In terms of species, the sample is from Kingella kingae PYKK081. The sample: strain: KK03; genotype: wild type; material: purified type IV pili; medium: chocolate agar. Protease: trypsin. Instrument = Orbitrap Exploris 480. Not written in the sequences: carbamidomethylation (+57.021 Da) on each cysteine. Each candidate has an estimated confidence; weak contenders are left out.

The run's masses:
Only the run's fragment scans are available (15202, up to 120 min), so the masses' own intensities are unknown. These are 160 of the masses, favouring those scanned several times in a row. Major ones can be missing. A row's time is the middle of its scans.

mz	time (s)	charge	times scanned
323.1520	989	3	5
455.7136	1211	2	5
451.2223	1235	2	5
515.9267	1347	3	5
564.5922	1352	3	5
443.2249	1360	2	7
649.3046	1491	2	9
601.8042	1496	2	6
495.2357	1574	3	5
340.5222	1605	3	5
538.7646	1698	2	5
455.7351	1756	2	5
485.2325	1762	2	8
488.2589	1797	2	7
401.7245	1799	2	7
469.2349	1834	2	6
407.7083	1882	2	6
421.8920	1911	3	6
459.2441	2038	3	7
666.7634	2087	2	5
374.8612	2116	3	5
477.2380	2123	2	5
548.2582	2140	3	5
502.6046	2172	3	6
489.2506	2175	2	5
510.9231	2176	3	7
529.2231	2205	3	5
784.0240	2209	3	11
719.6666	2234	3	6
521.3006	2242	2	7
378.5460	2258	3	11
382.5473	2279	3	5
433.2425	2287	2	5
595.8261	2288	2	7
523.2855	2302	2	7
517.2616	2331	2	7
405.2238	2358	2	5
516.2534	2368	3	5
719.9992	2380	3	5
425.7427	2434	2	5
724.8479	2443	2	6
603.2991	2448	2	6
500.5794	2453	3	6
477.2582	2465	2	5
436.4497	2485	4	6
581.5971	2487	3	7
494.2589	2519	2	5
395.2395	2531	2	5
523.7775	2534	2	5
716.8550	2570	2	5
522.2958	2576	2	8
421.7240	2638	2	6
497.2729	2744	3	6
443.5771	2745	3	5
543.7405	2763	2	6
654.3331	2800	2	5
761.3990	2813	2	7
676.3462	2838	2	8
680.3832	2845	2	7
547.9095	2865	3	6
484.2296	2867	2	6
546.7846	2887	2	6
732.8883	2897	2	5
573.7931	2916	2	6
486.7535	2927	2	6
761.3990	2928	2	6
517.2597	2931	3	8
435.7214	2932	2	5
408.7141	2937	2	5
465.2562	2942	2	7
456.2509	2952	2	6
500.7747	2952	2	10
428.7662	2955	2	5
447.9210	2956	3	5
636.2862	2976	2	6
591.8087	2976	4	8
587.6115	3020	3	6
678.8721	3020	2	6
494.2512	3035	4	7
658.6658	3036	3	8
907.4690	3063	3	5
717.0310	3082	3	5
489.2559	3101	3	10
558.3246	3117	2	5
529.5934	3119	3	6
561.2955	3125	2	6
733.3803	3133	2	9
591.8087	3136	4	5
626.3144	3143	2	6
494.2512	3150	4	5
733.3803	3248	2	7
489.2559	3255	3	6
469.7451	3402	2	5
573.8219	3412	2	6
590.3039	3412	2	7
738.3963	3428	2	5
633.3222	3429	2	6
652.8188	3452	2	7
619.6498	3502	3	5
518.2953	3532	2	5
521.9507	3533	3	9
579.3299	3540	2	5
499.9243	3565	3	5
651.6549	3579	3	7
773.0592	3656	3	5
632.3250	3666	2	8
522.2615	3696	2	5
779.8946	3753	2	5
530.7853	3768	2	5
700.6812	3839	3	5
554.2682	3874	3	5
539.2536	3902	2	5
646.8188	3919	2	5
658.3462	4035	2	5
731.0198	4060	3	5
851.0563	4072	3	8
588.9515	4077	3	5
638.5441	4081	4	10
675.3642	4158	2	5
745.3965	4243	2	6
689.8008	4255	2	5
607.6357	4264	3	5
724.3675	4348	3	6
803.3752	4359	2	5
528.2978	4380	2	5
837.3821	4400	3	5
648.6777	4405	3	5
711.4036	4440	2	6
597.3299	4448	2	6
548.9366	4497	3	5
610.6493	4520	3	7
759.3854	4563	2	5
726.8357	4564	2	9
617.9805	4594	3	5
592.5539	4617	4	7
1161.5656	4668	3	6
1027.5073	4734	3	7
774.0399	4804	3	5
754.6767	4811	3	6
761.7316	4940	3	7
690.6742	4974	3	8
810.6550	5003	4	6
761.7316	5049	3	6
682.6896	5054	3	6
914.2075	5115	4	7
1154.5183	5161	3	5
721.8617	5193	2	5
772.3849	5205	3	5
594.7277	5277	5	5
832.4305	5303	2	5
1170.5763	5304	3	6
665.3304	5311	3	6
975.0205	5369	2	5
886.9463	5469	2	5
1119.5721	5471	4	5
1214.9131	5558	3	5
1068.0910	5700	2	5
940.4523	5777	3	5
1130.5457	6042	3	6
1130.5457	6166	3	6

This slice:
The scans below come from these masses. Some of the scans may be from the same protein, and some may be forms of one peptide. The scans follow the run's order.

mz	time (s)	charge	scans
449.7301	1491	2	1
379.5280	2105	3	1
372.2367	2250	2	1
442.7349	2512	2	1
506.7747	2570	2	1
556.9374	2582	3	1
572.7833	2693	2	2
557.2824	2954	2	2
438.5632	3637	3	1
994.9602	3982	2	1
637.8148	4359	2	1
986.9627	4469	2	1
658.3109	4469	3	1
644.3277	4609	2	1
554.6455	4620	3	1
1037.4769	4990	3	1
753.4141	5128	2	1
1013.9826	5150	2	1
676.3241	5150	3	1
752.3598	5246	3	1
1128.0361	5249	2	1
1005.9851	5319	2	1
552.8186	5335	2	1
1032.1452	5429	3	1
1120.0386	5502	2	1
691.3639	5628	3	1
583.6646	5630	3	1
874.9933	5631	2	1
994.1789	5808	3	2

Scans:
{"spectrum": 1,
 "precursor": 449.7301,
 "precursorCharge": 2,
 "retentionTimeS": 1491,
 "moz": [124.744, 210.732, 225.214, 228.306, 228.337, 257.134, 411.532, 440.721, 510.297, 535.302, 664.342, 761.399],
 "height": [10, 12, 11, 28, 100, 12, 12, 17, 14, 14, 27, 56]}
Leading candidate: HPEVFNR - fairly high, 90%
Protein: Uncharacterized enzyme of heme biosynthesis (NCTC10529_01803, A0AAX2J6W0)
Annotation:
precursor-H2O²⁺: 440.721
y4: 535.302
y5: 664.342
y6: 761.399

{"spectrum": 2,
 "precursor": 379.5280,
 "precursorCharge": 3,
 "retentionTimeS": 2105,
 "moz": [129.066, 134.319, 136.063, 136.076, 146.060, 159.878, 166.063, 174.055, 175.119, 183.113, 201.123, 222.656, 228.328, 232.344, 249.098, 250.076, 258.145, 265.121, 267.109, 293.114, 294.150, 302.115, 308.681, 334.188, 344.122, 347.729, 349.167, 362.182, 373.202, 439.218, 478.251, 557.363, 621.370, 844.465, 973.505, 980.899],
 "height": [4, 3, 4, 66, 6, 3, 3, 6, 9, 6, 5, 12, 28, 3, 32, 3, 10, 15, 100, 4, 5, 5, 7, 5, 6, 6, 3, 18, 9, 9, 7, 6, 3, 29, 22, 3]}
Leading candidate: YEVEGDLRR - high, 99%
Protein: Small ribosomal subunit protein uS13 (rpsM, A0AAX2J2P7)
Annotation:
imm(Y): 136.076
y1: 175.119
y3²⁺: 222.656
a2: 265.121
b2: 293.114
y5²⁺: 308.681
y6²⁺: 373.202
y8-H2O²⁺: 478.251
y7: 844.465
y8: 973.505

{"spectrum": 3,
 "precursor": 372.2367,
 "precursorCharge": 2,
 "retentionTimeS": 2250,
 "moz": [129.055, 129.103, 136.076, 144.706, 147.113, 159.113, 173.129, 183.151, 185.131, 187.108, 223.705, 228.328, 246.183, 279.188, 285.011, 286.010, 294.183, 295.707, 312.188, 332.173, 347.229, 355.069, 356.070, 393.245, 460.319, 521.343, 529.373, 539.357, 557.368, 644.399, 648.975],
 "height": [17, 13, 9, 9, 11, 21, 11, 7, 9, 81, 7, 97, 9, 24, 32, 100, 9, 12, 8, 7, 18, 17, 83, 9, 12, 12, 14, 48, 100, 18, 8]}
Leading candidate: VSPLTVK - high, 99%
Protein: DNA-binding transcriptional repressor AcrR (NCTC10529_00606, A0AAX2J1W3)
Annotation:
y1-H2O: 129.103
y1: 147.113
a2: 159.113
b2: 187.108
y2: 246.183
y5²⁺: 279.188
y3: 347.229
y4: 460.319
y5-H2O: 539.357
y5: 557.368
y6: 644.399

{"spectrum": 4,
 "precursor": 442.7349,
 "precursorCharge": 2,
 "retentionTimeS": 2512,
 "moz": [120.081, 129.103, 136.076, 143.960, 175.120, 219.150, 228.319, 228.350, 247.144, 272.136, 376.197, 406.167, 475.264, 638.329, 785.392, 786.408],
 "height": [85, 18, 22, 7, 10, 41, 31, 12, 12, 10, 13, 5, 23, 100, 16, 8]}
Leading candidate: VFYVSNR - high, 99%
Protein: Outer membrane protein P4 (hel, A0AAX2J3Y7)
Annotation:
imm(F): 120.081
imm(Y): 136.076
y1: 175.120
a2: 219.150
b2: 247.144
y2-NH3: 272.136
y3: 376.197
y4: 475.264
y5: 638.329
y6: 785.392

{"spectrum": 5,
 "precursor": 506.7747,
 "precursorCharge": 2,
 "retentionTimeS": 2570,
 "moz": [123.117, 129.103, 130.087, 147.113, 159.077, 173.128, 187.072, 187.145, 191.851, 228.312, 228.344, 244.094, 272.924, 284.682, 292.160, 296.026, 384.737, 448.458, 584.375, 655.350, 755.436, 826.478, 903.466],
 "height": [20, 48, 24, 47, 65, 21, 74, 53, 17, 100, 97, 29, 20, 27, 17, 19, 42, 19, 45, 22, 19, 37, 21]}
Leading candidate: DAAGNPVQLK - fairly high, 90%
Protein: Tellurite resistance protein TehB homolog (tehB, A0AAX2J482)
Annotation:
y1-H2O: 129.103
y1-NH3: 130.087
y1: 147.113
a2: 159.077
b2: 187.072
y5: 584.375
y7: 755.436
y8: 826.478

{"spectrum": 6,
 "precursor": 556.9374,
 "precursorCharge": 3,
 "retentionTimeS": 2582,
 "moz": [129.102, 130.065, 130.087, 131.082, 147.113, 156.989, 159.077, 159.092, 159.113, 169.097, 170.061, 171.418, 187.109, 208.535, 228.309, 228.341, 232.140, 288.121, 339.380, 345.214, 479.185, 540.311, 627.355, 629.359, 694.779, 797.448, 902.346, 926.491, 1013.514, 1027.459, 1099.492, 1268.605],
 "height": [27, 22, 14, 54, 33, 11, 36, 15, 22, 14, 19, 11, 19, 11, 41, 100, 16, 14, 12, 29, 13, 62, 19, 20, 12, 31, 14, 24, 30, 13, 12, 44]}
Leading candidate: SAELLGAHNDFTHEK - fairly high, 85%; alternatively something else - very low, 15%
Protein: DNA-binding transcriptional repressor AcrR (NCTC10529_00606, A0AAX2J1W3)
Annotation:
y1-H2O: 129.102
y1-NH3: 130.087
a2: 131.082
y1: 147.113
b2: 159.077
b3: 288.121
y8: 1027.459
y11: 1268.605

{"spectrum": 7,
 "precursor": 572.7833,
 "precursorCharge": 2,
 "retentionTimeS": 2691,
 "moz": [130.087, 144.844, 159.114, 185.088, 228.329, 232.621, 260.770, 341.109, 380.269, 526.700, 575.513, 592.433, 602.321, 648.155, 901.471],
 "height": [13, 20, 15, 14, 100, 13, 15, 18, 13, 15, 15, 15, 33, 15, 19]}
Leading candidate: ENDALEAVQR - low, 60%; alternatively something else - low, 40%
Protein: Uncharacterized enzyme of heme biosynthesis (NCTC10529_01803, A0AAX2J6W0), if the peptide is right
Annotation:
b3-H2O: 341.109
y5: 602.321
y8: 901.471

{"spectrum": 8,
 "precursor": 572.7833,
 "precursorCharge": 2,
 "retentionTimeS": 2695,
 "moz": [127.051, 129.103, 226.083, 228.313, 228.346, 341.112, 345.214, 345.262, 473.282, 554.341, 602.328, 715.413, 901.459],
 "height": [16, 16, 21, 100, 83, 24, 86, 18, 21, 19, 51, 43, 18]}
Leading candidate: ENDALEAVQR - fairly high, 90%
Protein: Uncharacterized enzyme of heme biosynthesis (NCTC10529_01803, A0AAX2J6W0)
Annotation:
b2-H2O: 226.083
b3-H2O: 341.112
y4: 473.282
y5: 602.328
y6: 715.413
y8: 901.459

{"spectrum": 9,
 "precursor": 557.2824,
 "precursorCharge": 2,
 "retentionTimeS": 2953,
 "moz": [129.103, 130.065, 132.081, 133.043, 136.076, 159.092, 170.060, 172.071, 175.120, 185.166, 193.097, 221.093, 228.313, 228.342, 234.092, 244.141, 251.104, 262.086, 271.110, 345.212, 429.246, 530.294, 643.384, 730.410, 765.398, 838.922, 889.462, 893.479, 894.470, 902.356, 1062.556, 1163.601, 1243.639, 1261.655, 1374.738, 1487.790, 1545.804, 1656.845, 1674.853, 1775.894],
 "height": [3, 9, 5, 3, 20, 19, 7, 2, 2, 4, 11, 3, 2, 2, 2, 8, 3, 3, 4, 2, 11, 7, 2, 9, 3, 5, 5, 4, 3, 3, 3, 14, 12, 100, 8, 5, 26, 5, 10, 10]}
Leading candidate: GYYSLTPQGK - high, 99%
Protein: Outer membrane protein P4 (hel, A0AAX2J3Y7)
Annotation:
y1-H2O: 129.103
imm(Y): 136.076
a2: 193.097
b2: 221.093
y4: 429.246
y5: 530.294
y6: 643.384
y7: 730.410
y8: 893.479

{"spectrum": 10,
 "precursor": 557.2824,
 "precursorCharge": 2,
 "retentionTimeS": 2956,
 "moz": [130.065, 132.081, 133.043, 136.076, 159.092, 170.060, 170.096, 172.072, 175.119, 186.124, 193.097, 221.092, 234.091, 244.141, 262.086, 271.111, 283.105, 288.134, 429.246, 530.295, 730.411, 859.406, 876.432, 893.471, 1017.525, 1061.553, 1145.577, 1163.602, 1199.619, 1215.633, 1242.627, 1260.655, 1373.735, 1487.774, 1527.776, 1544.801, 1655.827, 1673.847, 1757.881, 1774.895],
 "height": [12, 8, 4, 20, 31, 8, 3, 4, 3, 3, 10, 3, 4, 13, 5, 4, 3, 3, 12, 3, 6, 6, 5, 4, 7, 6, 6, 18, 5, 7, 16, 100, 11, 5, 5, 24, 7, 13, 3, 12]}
The same precursor as scan 9 and at about the same time. Recurring here: scan 9's b2, y4, y5, y7 and y8.
Leading candidate: GYYSLTPQGK - fairly high, 90%
Protein: Outer membrane protein P4 (hel, A0AAX2J3Y7)
Annotation:
imm(Y): 136.076
y2-H2O: 186.124
a2: 193.097
b2: 221.092
y4: 429.246
y5: 530.295
y7: 730.411
y8: 893.471

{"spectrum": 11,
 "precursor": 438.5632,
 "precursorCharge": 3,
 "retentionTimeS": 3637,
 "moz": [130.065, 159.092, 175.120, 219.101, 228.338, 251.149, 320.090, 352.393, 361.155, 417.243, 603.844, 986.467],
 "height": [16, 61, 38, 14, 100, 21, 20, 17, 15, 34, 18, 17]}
Leading candidate: LHQFGWQIER - medium, 70%; alternatively something else - very low, 30%
Protein: Outer-membrane lipoprotein LolB (lolB, A0AAX2J7Y5), if the peptide is right
Annotation:
imm(W): 159.092
y1: 175.120
b2: 251.149
y3: 417.243

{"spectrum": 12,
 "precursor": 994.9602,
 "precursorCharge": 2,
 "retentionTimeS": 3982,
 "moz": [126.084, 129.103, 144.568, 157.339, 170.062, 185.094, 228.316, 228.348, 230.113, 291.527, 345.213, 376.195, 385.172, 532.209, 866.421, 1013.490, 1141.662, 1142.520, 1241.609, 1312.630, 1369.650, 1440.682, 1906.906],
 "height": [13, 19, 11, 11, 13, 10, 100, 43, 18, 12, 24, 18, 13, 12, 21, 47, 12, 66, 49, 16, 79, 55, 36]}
Leading candidate: QTTAM[Oxidation]AGAVEFNNYVNSR - high, 99%
Protein: Outer membrane protein P4 (hel, A0AAX2J3Y7)
Annotation:
b2: 230.113
y3: 376.195
b4-NH3: 385.172
b5-NH3: 532.209
y7: 866.421
y8: 1013.490
y9: 1142.520
y10: 1241.609
y11: 1312.630
y12: 1369.650
y13: 1440.682

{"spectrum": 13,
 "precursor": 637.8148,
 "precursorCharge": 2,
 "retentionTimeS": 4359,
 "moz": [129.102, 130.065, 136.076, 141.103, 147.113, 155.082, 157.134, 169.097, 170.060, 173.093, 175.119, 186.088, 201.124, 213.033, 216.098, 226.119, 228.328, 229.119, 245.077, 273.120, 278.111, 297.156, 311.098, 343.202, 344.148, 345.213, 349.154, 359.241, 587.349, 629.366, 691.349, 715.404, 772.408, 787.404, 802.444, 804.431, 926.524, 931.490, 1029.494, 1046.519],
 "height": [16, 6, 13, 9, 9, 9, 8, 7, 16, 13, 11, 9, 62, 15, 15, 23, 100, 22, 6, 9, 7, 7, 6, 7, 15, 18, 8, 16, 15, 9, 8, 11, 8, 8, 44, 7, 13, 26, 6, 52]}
Leading candidate: DLDESQLDALR - high, 99%
Protein: Small ribosomal subunit protein uS13 (rpsM, A0AAX2J2P7)
Annotation:
y1: 175.119
a2: 201.124
internal-SQ: 216.098
b2: 229.119
internal-DE: 245.077
b3: 344.148
y3: 359.241
y5: 587.349
y6: 715.404
y7: 802.444
y8: 931.490
y9-NH3: 1029.494
y9: 1046.519

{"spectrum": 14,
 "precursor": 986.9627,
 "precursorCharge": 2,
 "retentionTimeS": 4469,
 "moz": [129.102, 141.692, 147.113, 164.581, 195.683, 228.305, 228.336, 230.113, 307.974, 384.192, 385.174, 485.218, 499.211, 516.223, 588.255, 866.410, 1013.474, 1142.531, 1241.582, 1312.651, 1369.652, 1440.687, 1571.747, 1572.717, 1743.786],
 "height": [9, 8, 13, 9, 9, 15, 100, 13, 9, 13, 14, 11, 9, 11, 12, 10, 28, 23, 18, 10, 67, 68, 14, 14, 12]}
Relative to scan 12, this peptide measures about 15.99 Da lighter. Recurring here: scan 12's b2, y7, y8, y9, y10, y11, y12 and y13.
Leading candidate: QTTAMAGAVEFNNYVNSR - high, 99%
Protein: Outer membrane protein P4 (hel, A0AAX2J3Y7)
Annotation:
b2: 230.113
b4-H2O: 384.192
b4-NH3: 385.174
y7: 866.410
y8: 1013.474
y9: 1142.531
y10: 1241.582
y11: 1312.651
y12: 1369.652
y13: 1440.687
y14: 1571.747
y16: 1743.786

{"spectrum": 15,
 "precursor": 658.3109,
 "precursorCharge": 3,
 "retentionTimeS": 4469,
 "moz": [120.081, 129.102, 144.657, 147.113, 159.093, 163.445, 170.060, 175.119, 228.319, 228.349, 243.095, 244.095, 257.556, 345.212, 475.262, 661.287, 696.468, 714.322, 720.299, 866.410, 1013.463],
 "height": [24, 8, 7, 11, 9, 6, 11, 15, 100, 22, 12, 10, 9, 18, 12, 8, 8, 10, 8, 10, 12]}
Leading candidate: QTTAMAGAVEFNNYVNSR - fairly high, 90%
Protein: Outer membrane protein P4 (hel, A0AAX2J3Y7)
Annotation:
imm(F): 120.081
y1: 175.119
y4: 475.262
b7: 661.287
b8-H2O: 714.322
y7: 866.410
y8: 1013.463

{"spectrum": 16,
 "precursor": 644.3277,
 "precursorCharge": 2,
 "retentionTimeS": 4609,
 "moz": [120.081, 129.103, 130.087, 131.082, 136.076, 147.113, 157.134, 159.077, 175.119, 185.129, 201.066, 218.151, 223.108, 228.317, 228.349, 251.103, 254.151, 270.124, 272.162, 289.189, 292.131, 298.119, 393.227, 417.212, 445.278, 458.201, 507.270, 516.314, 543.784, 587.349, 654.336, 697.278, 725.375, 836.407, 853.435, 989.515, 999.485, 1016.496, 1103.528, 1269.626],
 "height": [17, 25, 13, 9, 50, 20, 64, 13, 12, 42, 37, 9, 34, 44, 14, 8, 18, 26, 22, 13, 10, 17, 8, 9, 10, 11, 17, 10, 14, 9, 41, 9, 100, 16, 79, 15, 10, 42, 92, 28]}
Leading candidate: ALSYQAFNFAR - high, 99%
Protein: Outer membrane protein P4 (hel, A0AAX2J3Y7)
Annotation:
imm(F): 120.081
imm(Y): 136.076
a2: 157.134
y1: 175.119
b2: 185.129
internal-SY-CO: 223.108
internal-SY: 251.103
b3-H2O: 254.151
b3: 272.162
internal-YQ: 292.131
y3: 393.227
b4-H2O: 417.212
y4: 507.270
y5: 654.336
y6: 725.375
y7-NH3: 836.407
y7: 853.435
y8: 1016.496
y9: 1103.528

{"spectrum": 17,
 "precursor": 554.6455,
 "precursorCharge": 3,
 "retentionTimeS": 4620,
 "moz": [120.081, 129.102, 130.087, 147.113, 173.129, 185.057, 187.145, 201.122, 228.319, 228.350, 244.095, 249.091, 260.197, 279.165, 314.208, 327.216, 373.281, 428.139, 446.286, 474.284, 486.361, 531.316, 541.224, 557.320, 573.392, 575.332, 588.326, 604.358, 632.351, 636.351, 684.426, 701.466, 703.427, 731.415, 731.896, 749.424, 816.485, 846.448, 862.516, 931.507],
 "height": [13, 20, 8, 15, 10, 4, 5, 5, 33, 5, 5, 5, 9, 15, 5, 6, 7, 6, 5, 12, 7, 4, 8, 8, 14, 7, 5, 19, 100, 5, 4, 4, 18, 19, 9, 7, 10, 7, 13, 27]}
Leading candidate: RLGFTGVDDQSLLLK - high, 99%
Protein: Outer membrane protein P4 (hel, A0AAX2J3Y7)
Annotation:
imm(F): 120.081
y1-H2O: 129.102
y1-NH3: 130.087
y1: 147.113
internal-SL-CO: 173.129
y3²⁺: 187.145
internal-SL: 201.122
internal-DQ: 244.095
y2: 260.197
b5-H2O²⁺: 279.165
internal-SLL: 314.208
b3: 327.216
y3: 373.281
a4: 446.286
b4: 474.284
y4: 486.361
b5-H2O: 557.320
y5: 573.392
b5: 575.332
a6: 604.358
b6: 632.351
y6-NH3: 684.426
y6: 701.466
a7: 703.427
b7: 731.415
y7: 816.485
b8: 846.448
y8: 931.507

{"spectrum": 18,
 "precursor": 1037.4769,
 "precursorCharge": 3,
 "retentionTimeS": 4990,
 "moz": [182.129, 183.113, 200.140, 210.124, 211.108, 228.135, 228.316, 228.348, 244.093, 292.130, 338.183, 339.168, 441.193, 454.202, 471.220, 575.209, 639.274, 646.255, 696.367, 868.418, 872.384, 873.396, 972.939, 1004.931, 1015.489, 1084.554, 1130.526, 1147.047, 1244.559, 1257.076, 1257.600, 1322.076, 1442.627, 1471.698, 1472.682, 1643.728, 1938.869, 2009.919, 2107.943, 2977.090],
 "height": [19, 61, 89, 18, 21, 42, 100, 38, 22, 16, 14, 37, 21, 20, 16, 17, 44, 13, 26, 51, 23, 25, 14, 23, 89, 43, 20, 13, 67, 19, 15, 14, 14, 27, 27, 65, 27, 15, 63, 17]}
Leading candidate: QVQDQGYAIVAFM[Oxidation]GDNLNDFGDETYRK - fairly high, 90%
Protein: Outer membrane protein P4 (hel, A0AAX2J3Y7)
Annotation:
a2: 200.140
b2-H2O: 210.124
b2-NH3: 211.108
b2: 228.135
internal-QD: 244.093
internal-GYA: 292.130
b3-H2O: 338.183
b3-NH3: 339.168
b4: 471.220
b6-NH3: 639.274
y5: 696.367
y7: 868.418
b8-H2O: 872.384
y17-CH4SO²⁺: 972.939
y17²⁺: 1004.931
y8: 1015.489
b10-H2O: 1084.554
y9: 1130.526
y10: 1244.559
y12: 1471.698
y14: 1643.728
y18: 2107.943

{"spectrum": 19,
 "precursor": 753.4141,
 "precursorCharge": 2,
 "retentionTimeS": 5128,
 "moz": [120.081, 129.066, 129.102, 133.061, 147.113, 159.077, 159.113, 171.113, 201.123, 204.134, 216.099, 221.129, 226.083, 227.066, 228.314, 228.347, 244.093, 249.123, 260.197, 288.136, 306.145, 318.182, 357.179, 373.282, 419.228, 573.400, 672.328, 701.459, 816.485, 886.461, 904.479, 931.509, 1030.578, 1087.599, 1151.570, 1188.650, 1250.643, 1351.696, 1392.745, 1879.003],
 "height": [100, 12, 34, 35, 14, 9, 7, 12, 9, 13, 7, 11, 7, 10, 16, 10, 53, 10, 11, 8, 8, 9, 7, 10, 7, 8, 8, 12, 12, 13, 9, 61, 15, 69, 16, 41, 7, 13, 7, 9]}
Relative to scan 17, the neutral mass is about 156.10 Da lighter. The peaks in common include scan 17's y1, y2, y3, y5, y6, y7 and y8. Moved by the same mass: scan 17's b3 to 171.113 (b2 here), b4 to 318.182 (b3 here), b5 to 419.228 (b4 here).
Leading candidate: LGFTGVDDQSLLLK - high, 99%
Protein: Outer membrane protein P4 (hel, A0AAX2J3Y7)
Annotation:
imm(F): 120.081
y1-H2O: 129.102
y1: 147.113
internal-TG: 159.077
b2: 171.113
internal-SL: 201.123
internal-QS: 216.099
internal-FT-CO: 221.129
internal-DQ: 244.093
internal-FT: 249.123
y2: 260.197
internal-GFT-H2O: 288.136
internal-GFT: 306.145
b3: 318.182
y3: 373.282
b4: 419.228
y5: 573.400
b7-H2O: 672.328
y6: 701.459
y7: 816.485
y8: 931.509
y9: 1030.578
y10: 1087.599
y11: 1188.650
y13: 1392.745

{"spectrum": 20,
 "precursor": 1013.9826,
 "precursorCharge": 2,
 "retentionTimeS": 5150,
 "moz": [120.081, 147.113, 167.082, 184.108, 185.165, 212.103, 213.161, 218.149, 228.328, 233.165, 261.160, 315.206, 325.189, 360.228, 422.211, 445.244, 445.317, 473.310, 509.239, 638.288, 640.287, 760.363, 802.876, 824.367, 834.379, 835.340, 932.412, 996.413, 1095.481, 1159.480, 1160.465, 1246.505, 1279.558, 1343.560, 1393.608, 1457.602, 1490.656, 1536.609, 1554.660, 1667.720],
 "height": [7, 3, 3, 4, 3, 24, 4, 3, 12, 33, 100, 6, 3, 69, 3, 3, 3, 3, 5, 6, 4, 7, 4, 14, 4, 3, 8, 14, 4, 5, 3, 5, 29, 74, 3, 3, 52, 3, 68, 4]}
Leading candidate: FIVLPNPSYGDWESGM[Oxidation]AK - high, 99%
Protein: Outer membrane protein P4 (hel, A0AAX2J3Y7)
Annotation:
imm(F): 120.081
y1: 147.113
internal-PN-CO: 184.108
internal-IV-CO: 185.165
internal-PN: 212.103
internal-IV: 213.161
y2: 218.149
a2: 233.165
b2: 261.160
internal-LPN: 325.189
b3: 360.228
y4: 422.211
y5-CH4SO: 445.244
a4: 445.317
b4: 473.310
y5: 509.239
y6: 638.288
y7-CH4SO: 760.363
y7: 824.367
y15²⁺: 834.379
y9-CH4SO: 932.412
y9: 996.413
y10-CH4SO: 1095.481
y10: 1159.480
y11: 1246.505
y12-CH4SO: 1279.558
y12: 1343.560
y13-CH4SO: 1393.608
y13: 1457.602
y14-CH4SO: 1490.656
y14: 1554.660
y15: 1667.720

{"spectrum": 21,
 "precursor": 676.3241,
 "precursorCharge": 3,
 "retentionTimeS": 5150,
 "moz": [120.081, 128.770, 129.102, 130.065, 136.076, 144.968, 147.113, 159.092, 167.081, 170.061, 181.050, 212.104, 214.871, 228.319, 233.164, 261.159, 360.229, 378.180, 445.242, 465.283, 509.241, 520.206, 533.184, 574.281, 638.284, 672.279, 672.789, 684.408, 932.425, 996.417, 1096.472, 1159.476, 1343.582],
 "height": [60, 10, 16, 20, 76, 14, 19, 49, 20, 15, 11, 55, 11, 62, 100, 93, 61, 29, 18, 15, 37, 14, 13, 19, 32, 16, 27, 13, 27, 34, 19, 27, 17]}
The same neutral mass as scan 20, at another charge and at about the same time. Shared peaks include scan 20's b2, b3, y1, y5, y6, y9 and y10.
Leading candidate: FIVLPNPSYGDWESGM[Oxidation]AK - fairly high, 90%
Protein: Outer membrane protein P4 (hel, A0AAX2J3Y7)
Annotation:
imm(F): 120.081
y1-H2O: 129.102
imm(Y): 136.076
y1: 147.113
imm(W): 159.092
internal-PN: 212.104
a2: 233.164
b2: 261.159
b3: 360.229
y5-CH4SO: 445.242
y5: 509.241
internal-PSYGD: 520.206
y6-CH4SO: 574.281
y6: 638.284
y12²⁺: 672.279
b6: 684.408
y9: 996.417
y10: 1159.476

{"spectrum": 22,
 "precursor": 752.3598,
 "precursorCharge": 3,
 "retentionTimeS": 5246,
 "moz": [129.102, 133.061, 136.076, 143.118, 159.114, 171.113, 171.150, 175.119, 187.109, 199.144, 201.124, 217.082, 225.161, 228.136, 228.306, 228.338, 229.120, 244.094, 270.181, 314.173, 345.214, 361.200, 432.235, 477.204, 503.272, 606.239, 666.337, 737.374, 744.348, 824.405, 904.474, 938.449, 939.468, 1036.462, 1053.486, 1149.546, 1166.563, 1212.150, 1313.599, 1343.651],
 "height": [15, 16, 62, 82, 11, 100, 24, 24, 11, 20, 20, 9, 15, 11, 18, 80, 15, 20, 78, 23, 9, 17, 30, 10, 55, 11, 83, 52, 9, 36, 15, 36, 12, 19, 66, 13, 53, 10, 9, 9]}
Leading candidate: AVVVDLDETM[Oxidation]LDNSAYAAWR - high, 99%
Protein: Outer membrane protein P4 (hel, A0AAX2J3Y7)
Annotation:
imm(Y): 136.076
a2: 143.118
b2: 171.113
internal-VV-CO: 171.150
y1: 175.119
internal-VV: 199.144
internal-DL-CO: 201.124
internal-DL: 229.120
b3: 270.181
internal-VVD: 314.173
y2: 361.200
y3: 432.235
internal-TM[Oxidation]LD: 477.204
y4: 503.272
y5: 666.337
y6: 737.374
y7: 824.405
y8: 938.449
y9: 1053.486
y10: 1166.563
y11: 1313.599

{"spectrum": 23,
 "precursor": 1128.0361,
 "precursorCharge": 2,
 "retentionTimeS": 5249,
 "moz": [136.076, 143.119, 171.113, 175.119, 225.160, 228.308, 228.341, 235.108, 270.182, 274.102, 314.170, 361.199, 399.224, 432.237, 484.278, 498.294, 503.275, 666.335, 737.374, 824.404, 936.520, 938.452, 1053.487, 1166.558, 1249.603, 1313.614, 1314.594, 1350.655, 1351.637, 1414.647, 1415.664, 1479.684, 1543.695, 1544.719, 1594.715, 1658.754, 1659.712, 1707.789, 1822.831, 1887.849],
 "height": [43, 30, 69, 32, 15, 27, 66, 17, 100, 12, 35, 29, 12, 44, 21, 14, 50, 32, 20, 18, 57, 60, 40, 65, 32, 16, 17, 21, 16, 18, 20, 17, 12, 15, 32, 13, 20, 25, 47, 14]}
Same neutral mass as scan 22, in a different charge state and at about the same time. Shared peaks include that scan's y4, y5, y6, y7, y8, y9, y10 and y11.
Leading candidate: AVVVDLDETM[Oxidation]LDNSAYAAWR - high, 99%
Protein: Outer membrane protein P4 (hel, A0AAX2J3Y7)
Annotation:
imm(Y): 136.076
a2: 143.119
b2: 171.113
y1: 175.119
internal-AY: 235.108
b3: 270.182
internal-VVD: 314.170
y2: 361.199
y3: 432.237
b5: 484.278
y4: 503.275
y5: 666.335
y6: 737.374
y7: 824.404
y8: 938.452
y9: 1053.487
y10: 1166.558
y11-CH4SO: 1249.603
y11: 1313.614
y12-CH4SO: 1350.655
y12: 1414.647
y13-CH4SO: 1479.684
y13: 1543.695
y14-CH4SO: 1594.715
y16-CH4SO: 1822.831

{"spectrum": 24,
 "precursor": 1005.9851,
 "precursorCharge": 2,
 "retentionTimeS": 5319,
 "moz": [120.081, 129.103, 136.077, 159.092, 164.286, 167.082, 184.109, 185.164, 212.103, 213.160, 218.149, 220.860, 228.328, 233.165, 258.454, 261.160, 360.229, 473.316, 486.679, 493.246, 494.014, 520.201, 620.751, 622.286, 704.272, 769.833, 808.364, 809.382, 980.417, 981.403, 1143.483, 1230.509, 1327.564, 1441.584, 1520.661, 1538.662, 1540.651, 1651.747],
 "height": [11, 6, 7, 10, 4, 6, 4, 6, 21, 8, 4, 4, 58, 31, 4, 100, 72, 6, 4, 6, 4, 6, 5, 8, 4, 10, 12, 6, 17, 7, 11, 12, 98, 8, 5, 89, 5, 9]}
Compared with scan 21, the neutral mass is about 15.99 Da lighter. Recurring here: that scan's b2 and b3. Moved by the same mass: that scan's y5 to 493.246, y6 to 622.286, y9 to 980.417, y10 to 1143.483.
Leading candidate: FIVLPNPSYGDWESGMAK - high, 99%
Protein: Outer membrane protein P4 (hel, A0AAX2J3Y7)
Annotation:
imm(F): 120.081
y1-H2O: 129.103
imm(Y): 136.077
imm(W): 159.092
internal-PN-CO: 184.109
internal-IV-CO: 185.164
internal-PN: 212.103
internal-IV: 213.160
y2: 218.149
a2: 233.165
b2: 261.160
b3: 360.229
b4: 473.316
y5: 493.246
internal-PSYGD: 520.201
y6: 622.286
y14²⁺: 769.833
y7: 808.364
y9: 980.417
y10: 1143.483
y11: 1230.509
y12: 1327.564
y14-H2O: 1520.661
y14: 1538.662
y15: 1651.747

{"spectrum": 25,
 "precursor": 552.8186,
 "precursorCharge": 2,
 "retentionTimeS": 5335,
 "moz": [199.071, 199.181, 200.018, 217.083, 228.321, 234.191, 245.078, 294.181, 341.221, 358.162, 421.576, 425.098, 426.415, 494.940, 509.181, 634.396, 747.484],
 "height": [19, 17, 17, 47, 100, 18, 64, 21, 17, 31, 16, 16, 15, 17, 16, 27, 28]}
Leading candidate: DEIIVQLFK - high, 99%
Protein: DNA-binding transcriptional repressor AcrR (NCTC10529_00606, A0AAX2J1W3)
Annotation:
a2: 217.083
b2: 245.078
y2: 294.181
internal-IVQ: 341.221
b3: 358.162
y5: 634.396
y6: 747.484

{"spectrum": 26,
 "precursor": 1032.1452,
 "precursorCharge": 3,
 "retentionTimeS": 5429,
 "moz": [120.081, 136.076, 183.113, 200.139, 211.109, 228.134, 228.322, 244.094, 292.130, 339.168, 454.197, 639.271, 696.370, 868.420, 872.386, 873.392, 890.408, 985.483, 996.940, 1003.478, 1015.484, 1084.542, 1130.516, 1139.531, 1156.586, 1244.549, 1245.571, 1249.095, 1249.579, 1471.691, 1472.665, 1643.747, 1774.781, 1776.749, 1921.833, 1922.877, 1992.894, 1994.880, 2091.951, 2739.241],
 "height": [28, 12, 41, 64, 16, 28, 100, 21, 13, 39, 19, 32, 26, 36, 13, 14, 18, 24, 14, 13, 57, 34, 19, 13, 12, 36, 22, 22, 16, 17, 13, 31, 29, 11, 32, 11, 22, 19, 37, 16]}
Against scan 18, this peptide measures about 16.00 Da lighter. Recurring here: that scan's b2, y5, y7, y8, y9, y10, y12 and y14. Shifted by that mass, divided by the ion's charge: scan 18's y17²⁺ to 996.940, y18 to 2091.951.
Leading candidate: QVQDQGYAIVAFMGDNLNDFGDETYRK - high, 99%
Protein: Outer membrane protein P4 (hel, A0AAX2J3Y7)
Annotation:
imm(F): 120.081
imm(Y): 136.076
a2: 200.139
b2-NH3: 211.109
b2: 228.134
internal-QD: 244.094
internal-GYA: 292.130
b3-NH3: 339.168
b4-NH3: 454.197
b6-NH3: 639.271
y5: 696.370
y7: 868.420
b8-H2O: 872.386
b8: 890.408
b9-H2O: 985.483
y17²⁺: 996.940
b9: 1003.478
y8: 1015.484
b10-H2O: 1084.542
y9: 1130.516
b11-NH3: 1156.586
y10: 1244.549
y12: 1471.691
y14: 1643.747
y15: 1774.781
y16: 1921.833
y17: 1992.894
y18: 2091.951
y24: 2739.241

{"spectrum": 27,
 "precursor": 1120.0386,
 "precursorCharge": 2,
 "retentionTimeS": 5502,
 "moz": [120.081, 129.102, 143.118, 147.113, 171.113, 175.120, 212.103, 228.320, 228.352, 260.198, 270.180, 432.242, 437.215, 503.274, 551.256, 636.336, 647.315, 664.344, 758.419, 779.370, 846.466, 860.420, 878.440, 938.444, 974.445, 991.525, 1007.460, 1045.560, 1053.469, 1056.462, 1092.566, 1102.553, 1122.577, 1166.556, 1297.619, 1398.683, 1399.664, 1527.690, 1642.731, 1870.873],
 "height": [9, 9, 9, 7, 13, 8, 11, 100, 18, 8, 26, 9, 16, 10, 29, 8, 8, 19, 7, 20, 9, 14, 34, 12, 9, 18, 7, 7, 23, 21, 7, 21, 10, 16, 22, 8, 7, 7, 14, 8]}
Compared with scan 22, this peptide measures about 15.99 Da lighter. Shared peaks include that scan's b2, b3, y1, y3, y4, y8, y9 and y10. Shifted by that mass: scan 22's y11 to 1297.619.
Leading candidate: AVVVDLDETMLDNSAYAAWR - high, 99%
Protein: Outer membrane protein P4 (hel, A0AAX2J3Y7)
Annotation:
a2: 143.118
b2: 171.113
y1: 175.120
b3: 270.180
y3: 432.242
y4: 503.274
y8: 938.444
y9: 1053.469
y10: 1166.556
y11: 1297.619
y13: 1527.690
y14: 1642.731
Apparently also in the isolation window: LGEHNIDVLEGNEQFINAAKIITHPNFNGNTLDNDIMLIK (4+), giving y1 147.113, y2 260.198, b4 437.215, b5 551.256, b6 664.344, b7 779.370, b8 878.440, b9 991.525

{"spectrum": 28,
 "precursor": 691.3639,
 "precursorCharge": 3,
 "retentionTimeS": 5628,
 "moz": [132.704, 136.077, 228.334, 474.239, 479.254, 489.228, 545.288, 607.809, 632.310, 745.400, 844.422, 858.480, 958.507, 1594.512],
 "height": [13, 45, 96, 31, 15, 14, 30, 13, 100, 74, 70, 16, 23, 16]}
Leading candidate: YPQLAEAAIADALISAANNR - fairly high, 90%
Protein: Uncharacterized enzyme of heme biosynthesis (NCTC10529_01803, A0AAX2J6W0)
Annotation:
imm(Y): 136.077
y4: 474.239
y5: 545.288
y6: 632.310
y7: 745.400
b8: 844.422
y8: 858.480

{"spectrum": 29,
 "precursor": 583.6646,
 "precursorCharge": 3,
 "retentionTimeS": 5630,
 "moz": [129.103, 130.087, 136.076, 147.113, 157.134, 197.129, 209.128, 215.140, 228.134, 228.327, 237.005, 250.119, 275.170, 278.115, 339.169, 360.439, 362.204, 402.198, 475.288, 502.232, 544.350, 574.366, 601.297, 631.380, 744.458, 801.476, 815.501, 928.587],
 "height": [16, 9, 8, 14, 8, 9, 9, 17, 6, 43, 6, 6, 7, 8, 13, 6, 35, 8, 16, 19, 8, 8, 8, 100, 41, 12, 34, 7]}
Leading candidate: ELNYVTTLALGVLSQK - high, 99%
Protein: Uncharacterized enzyme of heme biosynthesis (NCTC10529_01803, A0AAX2J6W0)
Annotation:
y1-H2O: 129.103
y1-NH3: 130.087
imm(Y): 136.076
y1: 147.113
a2: 215.140
internal-LN: 228.134
internal-NY-CO: 250.119
y2: 275.170
internal-NY: 278.115
b3-H2O: 339.169
y3: 362.204
y4: 475.288
b4-H2O: 502.232
b5-H2O: 601.297
y6: 631.380
y7: 744.458
y15-H2O²⁺: 801.476
y8: 815.501
y9: 928.587

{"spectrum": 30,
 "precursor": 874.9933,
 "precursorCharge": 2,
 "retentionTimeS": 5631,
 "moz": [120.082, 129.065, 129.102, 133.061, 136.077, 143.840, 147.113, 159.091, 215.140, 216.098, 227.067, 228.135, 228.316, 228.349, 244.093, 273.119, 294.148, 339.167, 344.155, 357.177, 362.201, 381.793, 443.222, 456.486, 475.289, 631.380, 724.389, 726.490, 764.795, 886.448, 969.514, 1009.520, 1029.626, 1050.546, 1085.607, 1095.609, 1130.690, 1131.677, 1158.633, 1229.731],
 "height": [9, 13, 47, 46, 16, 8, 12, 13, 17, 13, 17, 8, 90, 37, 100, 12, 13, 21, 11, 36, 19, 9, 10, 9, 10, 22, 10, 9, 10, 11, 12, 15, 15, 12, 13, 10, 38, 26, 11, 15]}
Same neutral mass as scan 29, at another charge and at about the same time. Recurring here: scan 29's y1, y3, y4 and y6.
Leading candidate: ELNYVTTLALGVLSQK - fairly high, 90%; alternatively ENLYVTTLALGVLSQK - very low, 5%
Protein: Uncharacterized enzyme of heme biosynthesis (NCTC10529_01803, A0AAX2J6W0)
Annotation, assuming the first:
y1-H2O: 129.102
imm(Y): 136.077
y1: 147.113
a2: 215.140
b3-H2O: 339.167
b3: 357.177
y3: 362.201
y4: 475.289
y6: 631.380
y10: 1029.626
y11: 1130.690
y12: 1229.731

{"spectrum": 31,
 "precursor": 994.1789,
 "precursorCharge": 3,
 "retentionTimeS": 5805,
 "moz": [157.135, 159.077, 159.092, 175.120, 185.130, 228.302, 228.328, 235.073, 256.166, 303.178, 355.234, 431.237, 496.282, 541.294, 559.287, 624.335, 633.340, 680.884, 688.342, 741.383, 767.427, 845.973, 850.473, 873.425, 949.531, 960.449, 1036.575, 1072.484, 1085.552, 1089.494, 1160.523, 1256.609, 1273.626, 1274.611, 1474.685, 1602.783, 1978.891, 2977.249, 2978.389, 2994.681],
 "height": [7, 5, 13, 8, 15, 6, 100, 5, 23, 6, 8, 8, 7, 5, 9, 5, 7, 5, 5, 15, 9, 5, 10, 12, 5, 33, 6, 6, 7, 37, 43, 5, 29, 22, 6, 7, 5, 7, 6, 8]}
Leading candidate: ALAVGEAEPVVQTLETVLAESNAEQQQR - high, 99%
Protein: Uncharacterized enzyme of heme biosynthesis (NCTC10529_01803, A0AAX2J6W0)
Annotation:
a2: 157.135
y1: 175.120
b2: 185.130
b3: 256.166
y2: 303.178
b4: 355.234
y3: 431.237
b6: 541.294
y4: 559.287
y5: 688.342
b8: 741.383
y7: 873.425
y8: 960.449
b11: 1036.575
y9-NH3: 1072.484
y9: 1089.494
y10: 1160.523
y11-NH3: 1256.609
y11: 1273.626
y14: 1602.783

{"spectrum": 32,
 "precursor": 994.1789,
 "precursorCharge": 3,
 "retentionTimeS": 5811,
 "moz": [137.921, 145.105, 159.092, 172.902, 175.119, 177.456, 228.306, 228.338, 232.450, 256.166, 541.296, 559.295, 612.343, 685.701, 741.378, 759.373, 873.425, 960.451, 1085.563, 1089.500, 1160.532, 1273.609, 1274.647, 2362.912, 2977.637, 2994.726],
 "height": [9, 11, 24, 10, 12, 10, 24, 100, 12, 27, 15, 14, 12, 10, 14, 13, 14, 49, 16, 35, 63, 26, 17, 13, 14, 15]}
The same precursor as scan 31 and at about the same time. Recurring here: that scan's b8, y1, y4, y7, y8, y9, y10 and y11.
Leading candidate: ALAVGEAEPVVQTLETVLAESNAEQQQR - fairly high, 90%
Protein: Uncharacterized enzyme of heme biosynthesis (NCTC10529_01803, A0AAX2J6W0)
Annotation:
y1: 175.119
b3: 256.166
b6: 541.296
y4: 559.295
b7: 612.343
b8: 741.378
y6: 759.373
y7: 873.425
y8: 960.451
y9: 1089.500
y10: 1160.532
y11: 1273.609

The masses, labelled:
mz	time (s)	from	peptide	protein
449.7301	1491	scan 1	HPEVFNR	Uncharacterized enzyme of heme biosynthesis (A0AAX2J6W0)
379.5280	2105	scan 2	YEVEGDLRR	rpsM
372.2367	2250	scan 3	VSPLTVK	DNA-binding transcriptional repressor AcrR (A0AAX2J1W3)
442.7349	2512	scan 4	VFYVSNR	hel
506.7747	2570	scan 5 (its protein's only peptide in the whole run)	DAAGNPVQLK	tehB (rests on one peptide)
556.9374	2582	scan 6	SAELLGAHNDFTHEK	DNA-binding transcriptional repressor AcrR (A0AAX2J1W3)
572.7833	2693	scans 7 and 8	ENDALEAVQR	Uncharacterized enzyme of heme biosynthesis (A0AAX2J6W0)
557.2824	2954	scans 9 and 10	GYYSLTPQGK	hel
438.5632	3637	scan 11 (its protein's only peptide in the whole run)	LHQFGWQIER (uncertain)	lolB, if the peptide is right (rests on one peptide)
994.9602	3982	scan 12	QTTAM[Oxidation]AGAVEFNNYVNSR	hel
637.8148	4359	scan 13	DLDESQLDALR	rpsM
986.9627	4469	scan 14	QTTAMAGAVEFNNYVNSR	hel
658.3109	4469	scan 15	QTTAMAGAVEFNNYVNSR	hel
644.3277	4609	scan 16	ALSYQAFNFAR	hel
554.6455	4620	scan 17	RLGFTGVDDQSLLLK	hel
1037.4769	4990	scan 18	QVQDQGYAIVAFM[Oxidation]GDNLNDFGDETYRK	hel
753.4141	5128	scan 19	LGFTGVDDQSLLLK	hel
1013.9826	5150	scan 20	FIVLPNPSYGDWESGM[Oxidation]AK	hel
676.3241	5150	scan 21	FIVLPNPSYGDWESGM[Oxidation]AK	hel
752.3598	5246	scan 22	AVVVDLDETM[Oxidation]LDNSAYAAWR	hel
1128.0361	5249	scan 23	AVVVDLDETM[Oxidation]LDNSAYAAWR	hel
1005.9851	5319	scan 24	FIVLPNPSYGDWESGMAK	hel
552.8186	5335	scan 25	DEIIVQLFK	DNA-binding transcriptional repressor AcrR (A0AAX2J1W3)
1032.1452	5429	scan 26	QVQDQGYAIVAFMGDNLNDFGDETYRK	hel
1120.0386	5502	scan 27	AVVVDLDETMLDNSAYAAWR	hel
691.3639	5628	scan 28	YPQLAEAAIADALISAANNR	Uncharacterized enzyme of heme biosynthesis (A0AAX2J6W0)
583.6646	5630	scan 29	ELNYVTTLALGVLSQK	Uncharacterized enzyme of heme biosynthesis (A0AAX2J6W0)
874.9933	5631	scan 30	ELNYVTTLALGVLSQK	Uncharacterized enzyme of heme biosynthesis (A0AAX2J6W0)
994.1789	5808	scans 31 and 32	ALAVGEAEPVVQTLETVLAESNAEQQQR	Uncharacterized enzyme of heme biosynthesis (A0AAX2J6W0)

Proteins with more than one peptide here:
- Scans 1, 8, 28, 29, 30, 31 and 32: 5 peptides of Uncharacterized enzyme of heme biosynthesis (NCTC10529_01803, A0AAX2J6W0). These scans cover residues 235-262, 292-321 and 328-350 of its 707 residues. Scan 7 may belong here too.
- Scans 2 and 13: 2 peptides of Small ribosomal subunit protein uS13 (rpsM, A0AAX2J2P7). These scans cover residues 47-57 and 63-71 of its 120 residues.
- Scans 3, 6 and 25: 3 peptides of DNA-binding transcriptional repressor AcrR (NCTC10529_00606, A0AAX2J1W3). These scans cover residues 67-75 and 125-146 of its 227 residues.
- Scans 4, 9, 10, 12, 14, 15, 16, 17, 18, 19, 20, 21, 22, 23, 24, 26 and 27: 9 peptides of Outer membrane protein P4 (hel, A0AAX2J3Y7). These scans cover residues 43-53, 68-87, 107-124, 128-134, 149-163, 175-201 and 221-248 of its 262 residues.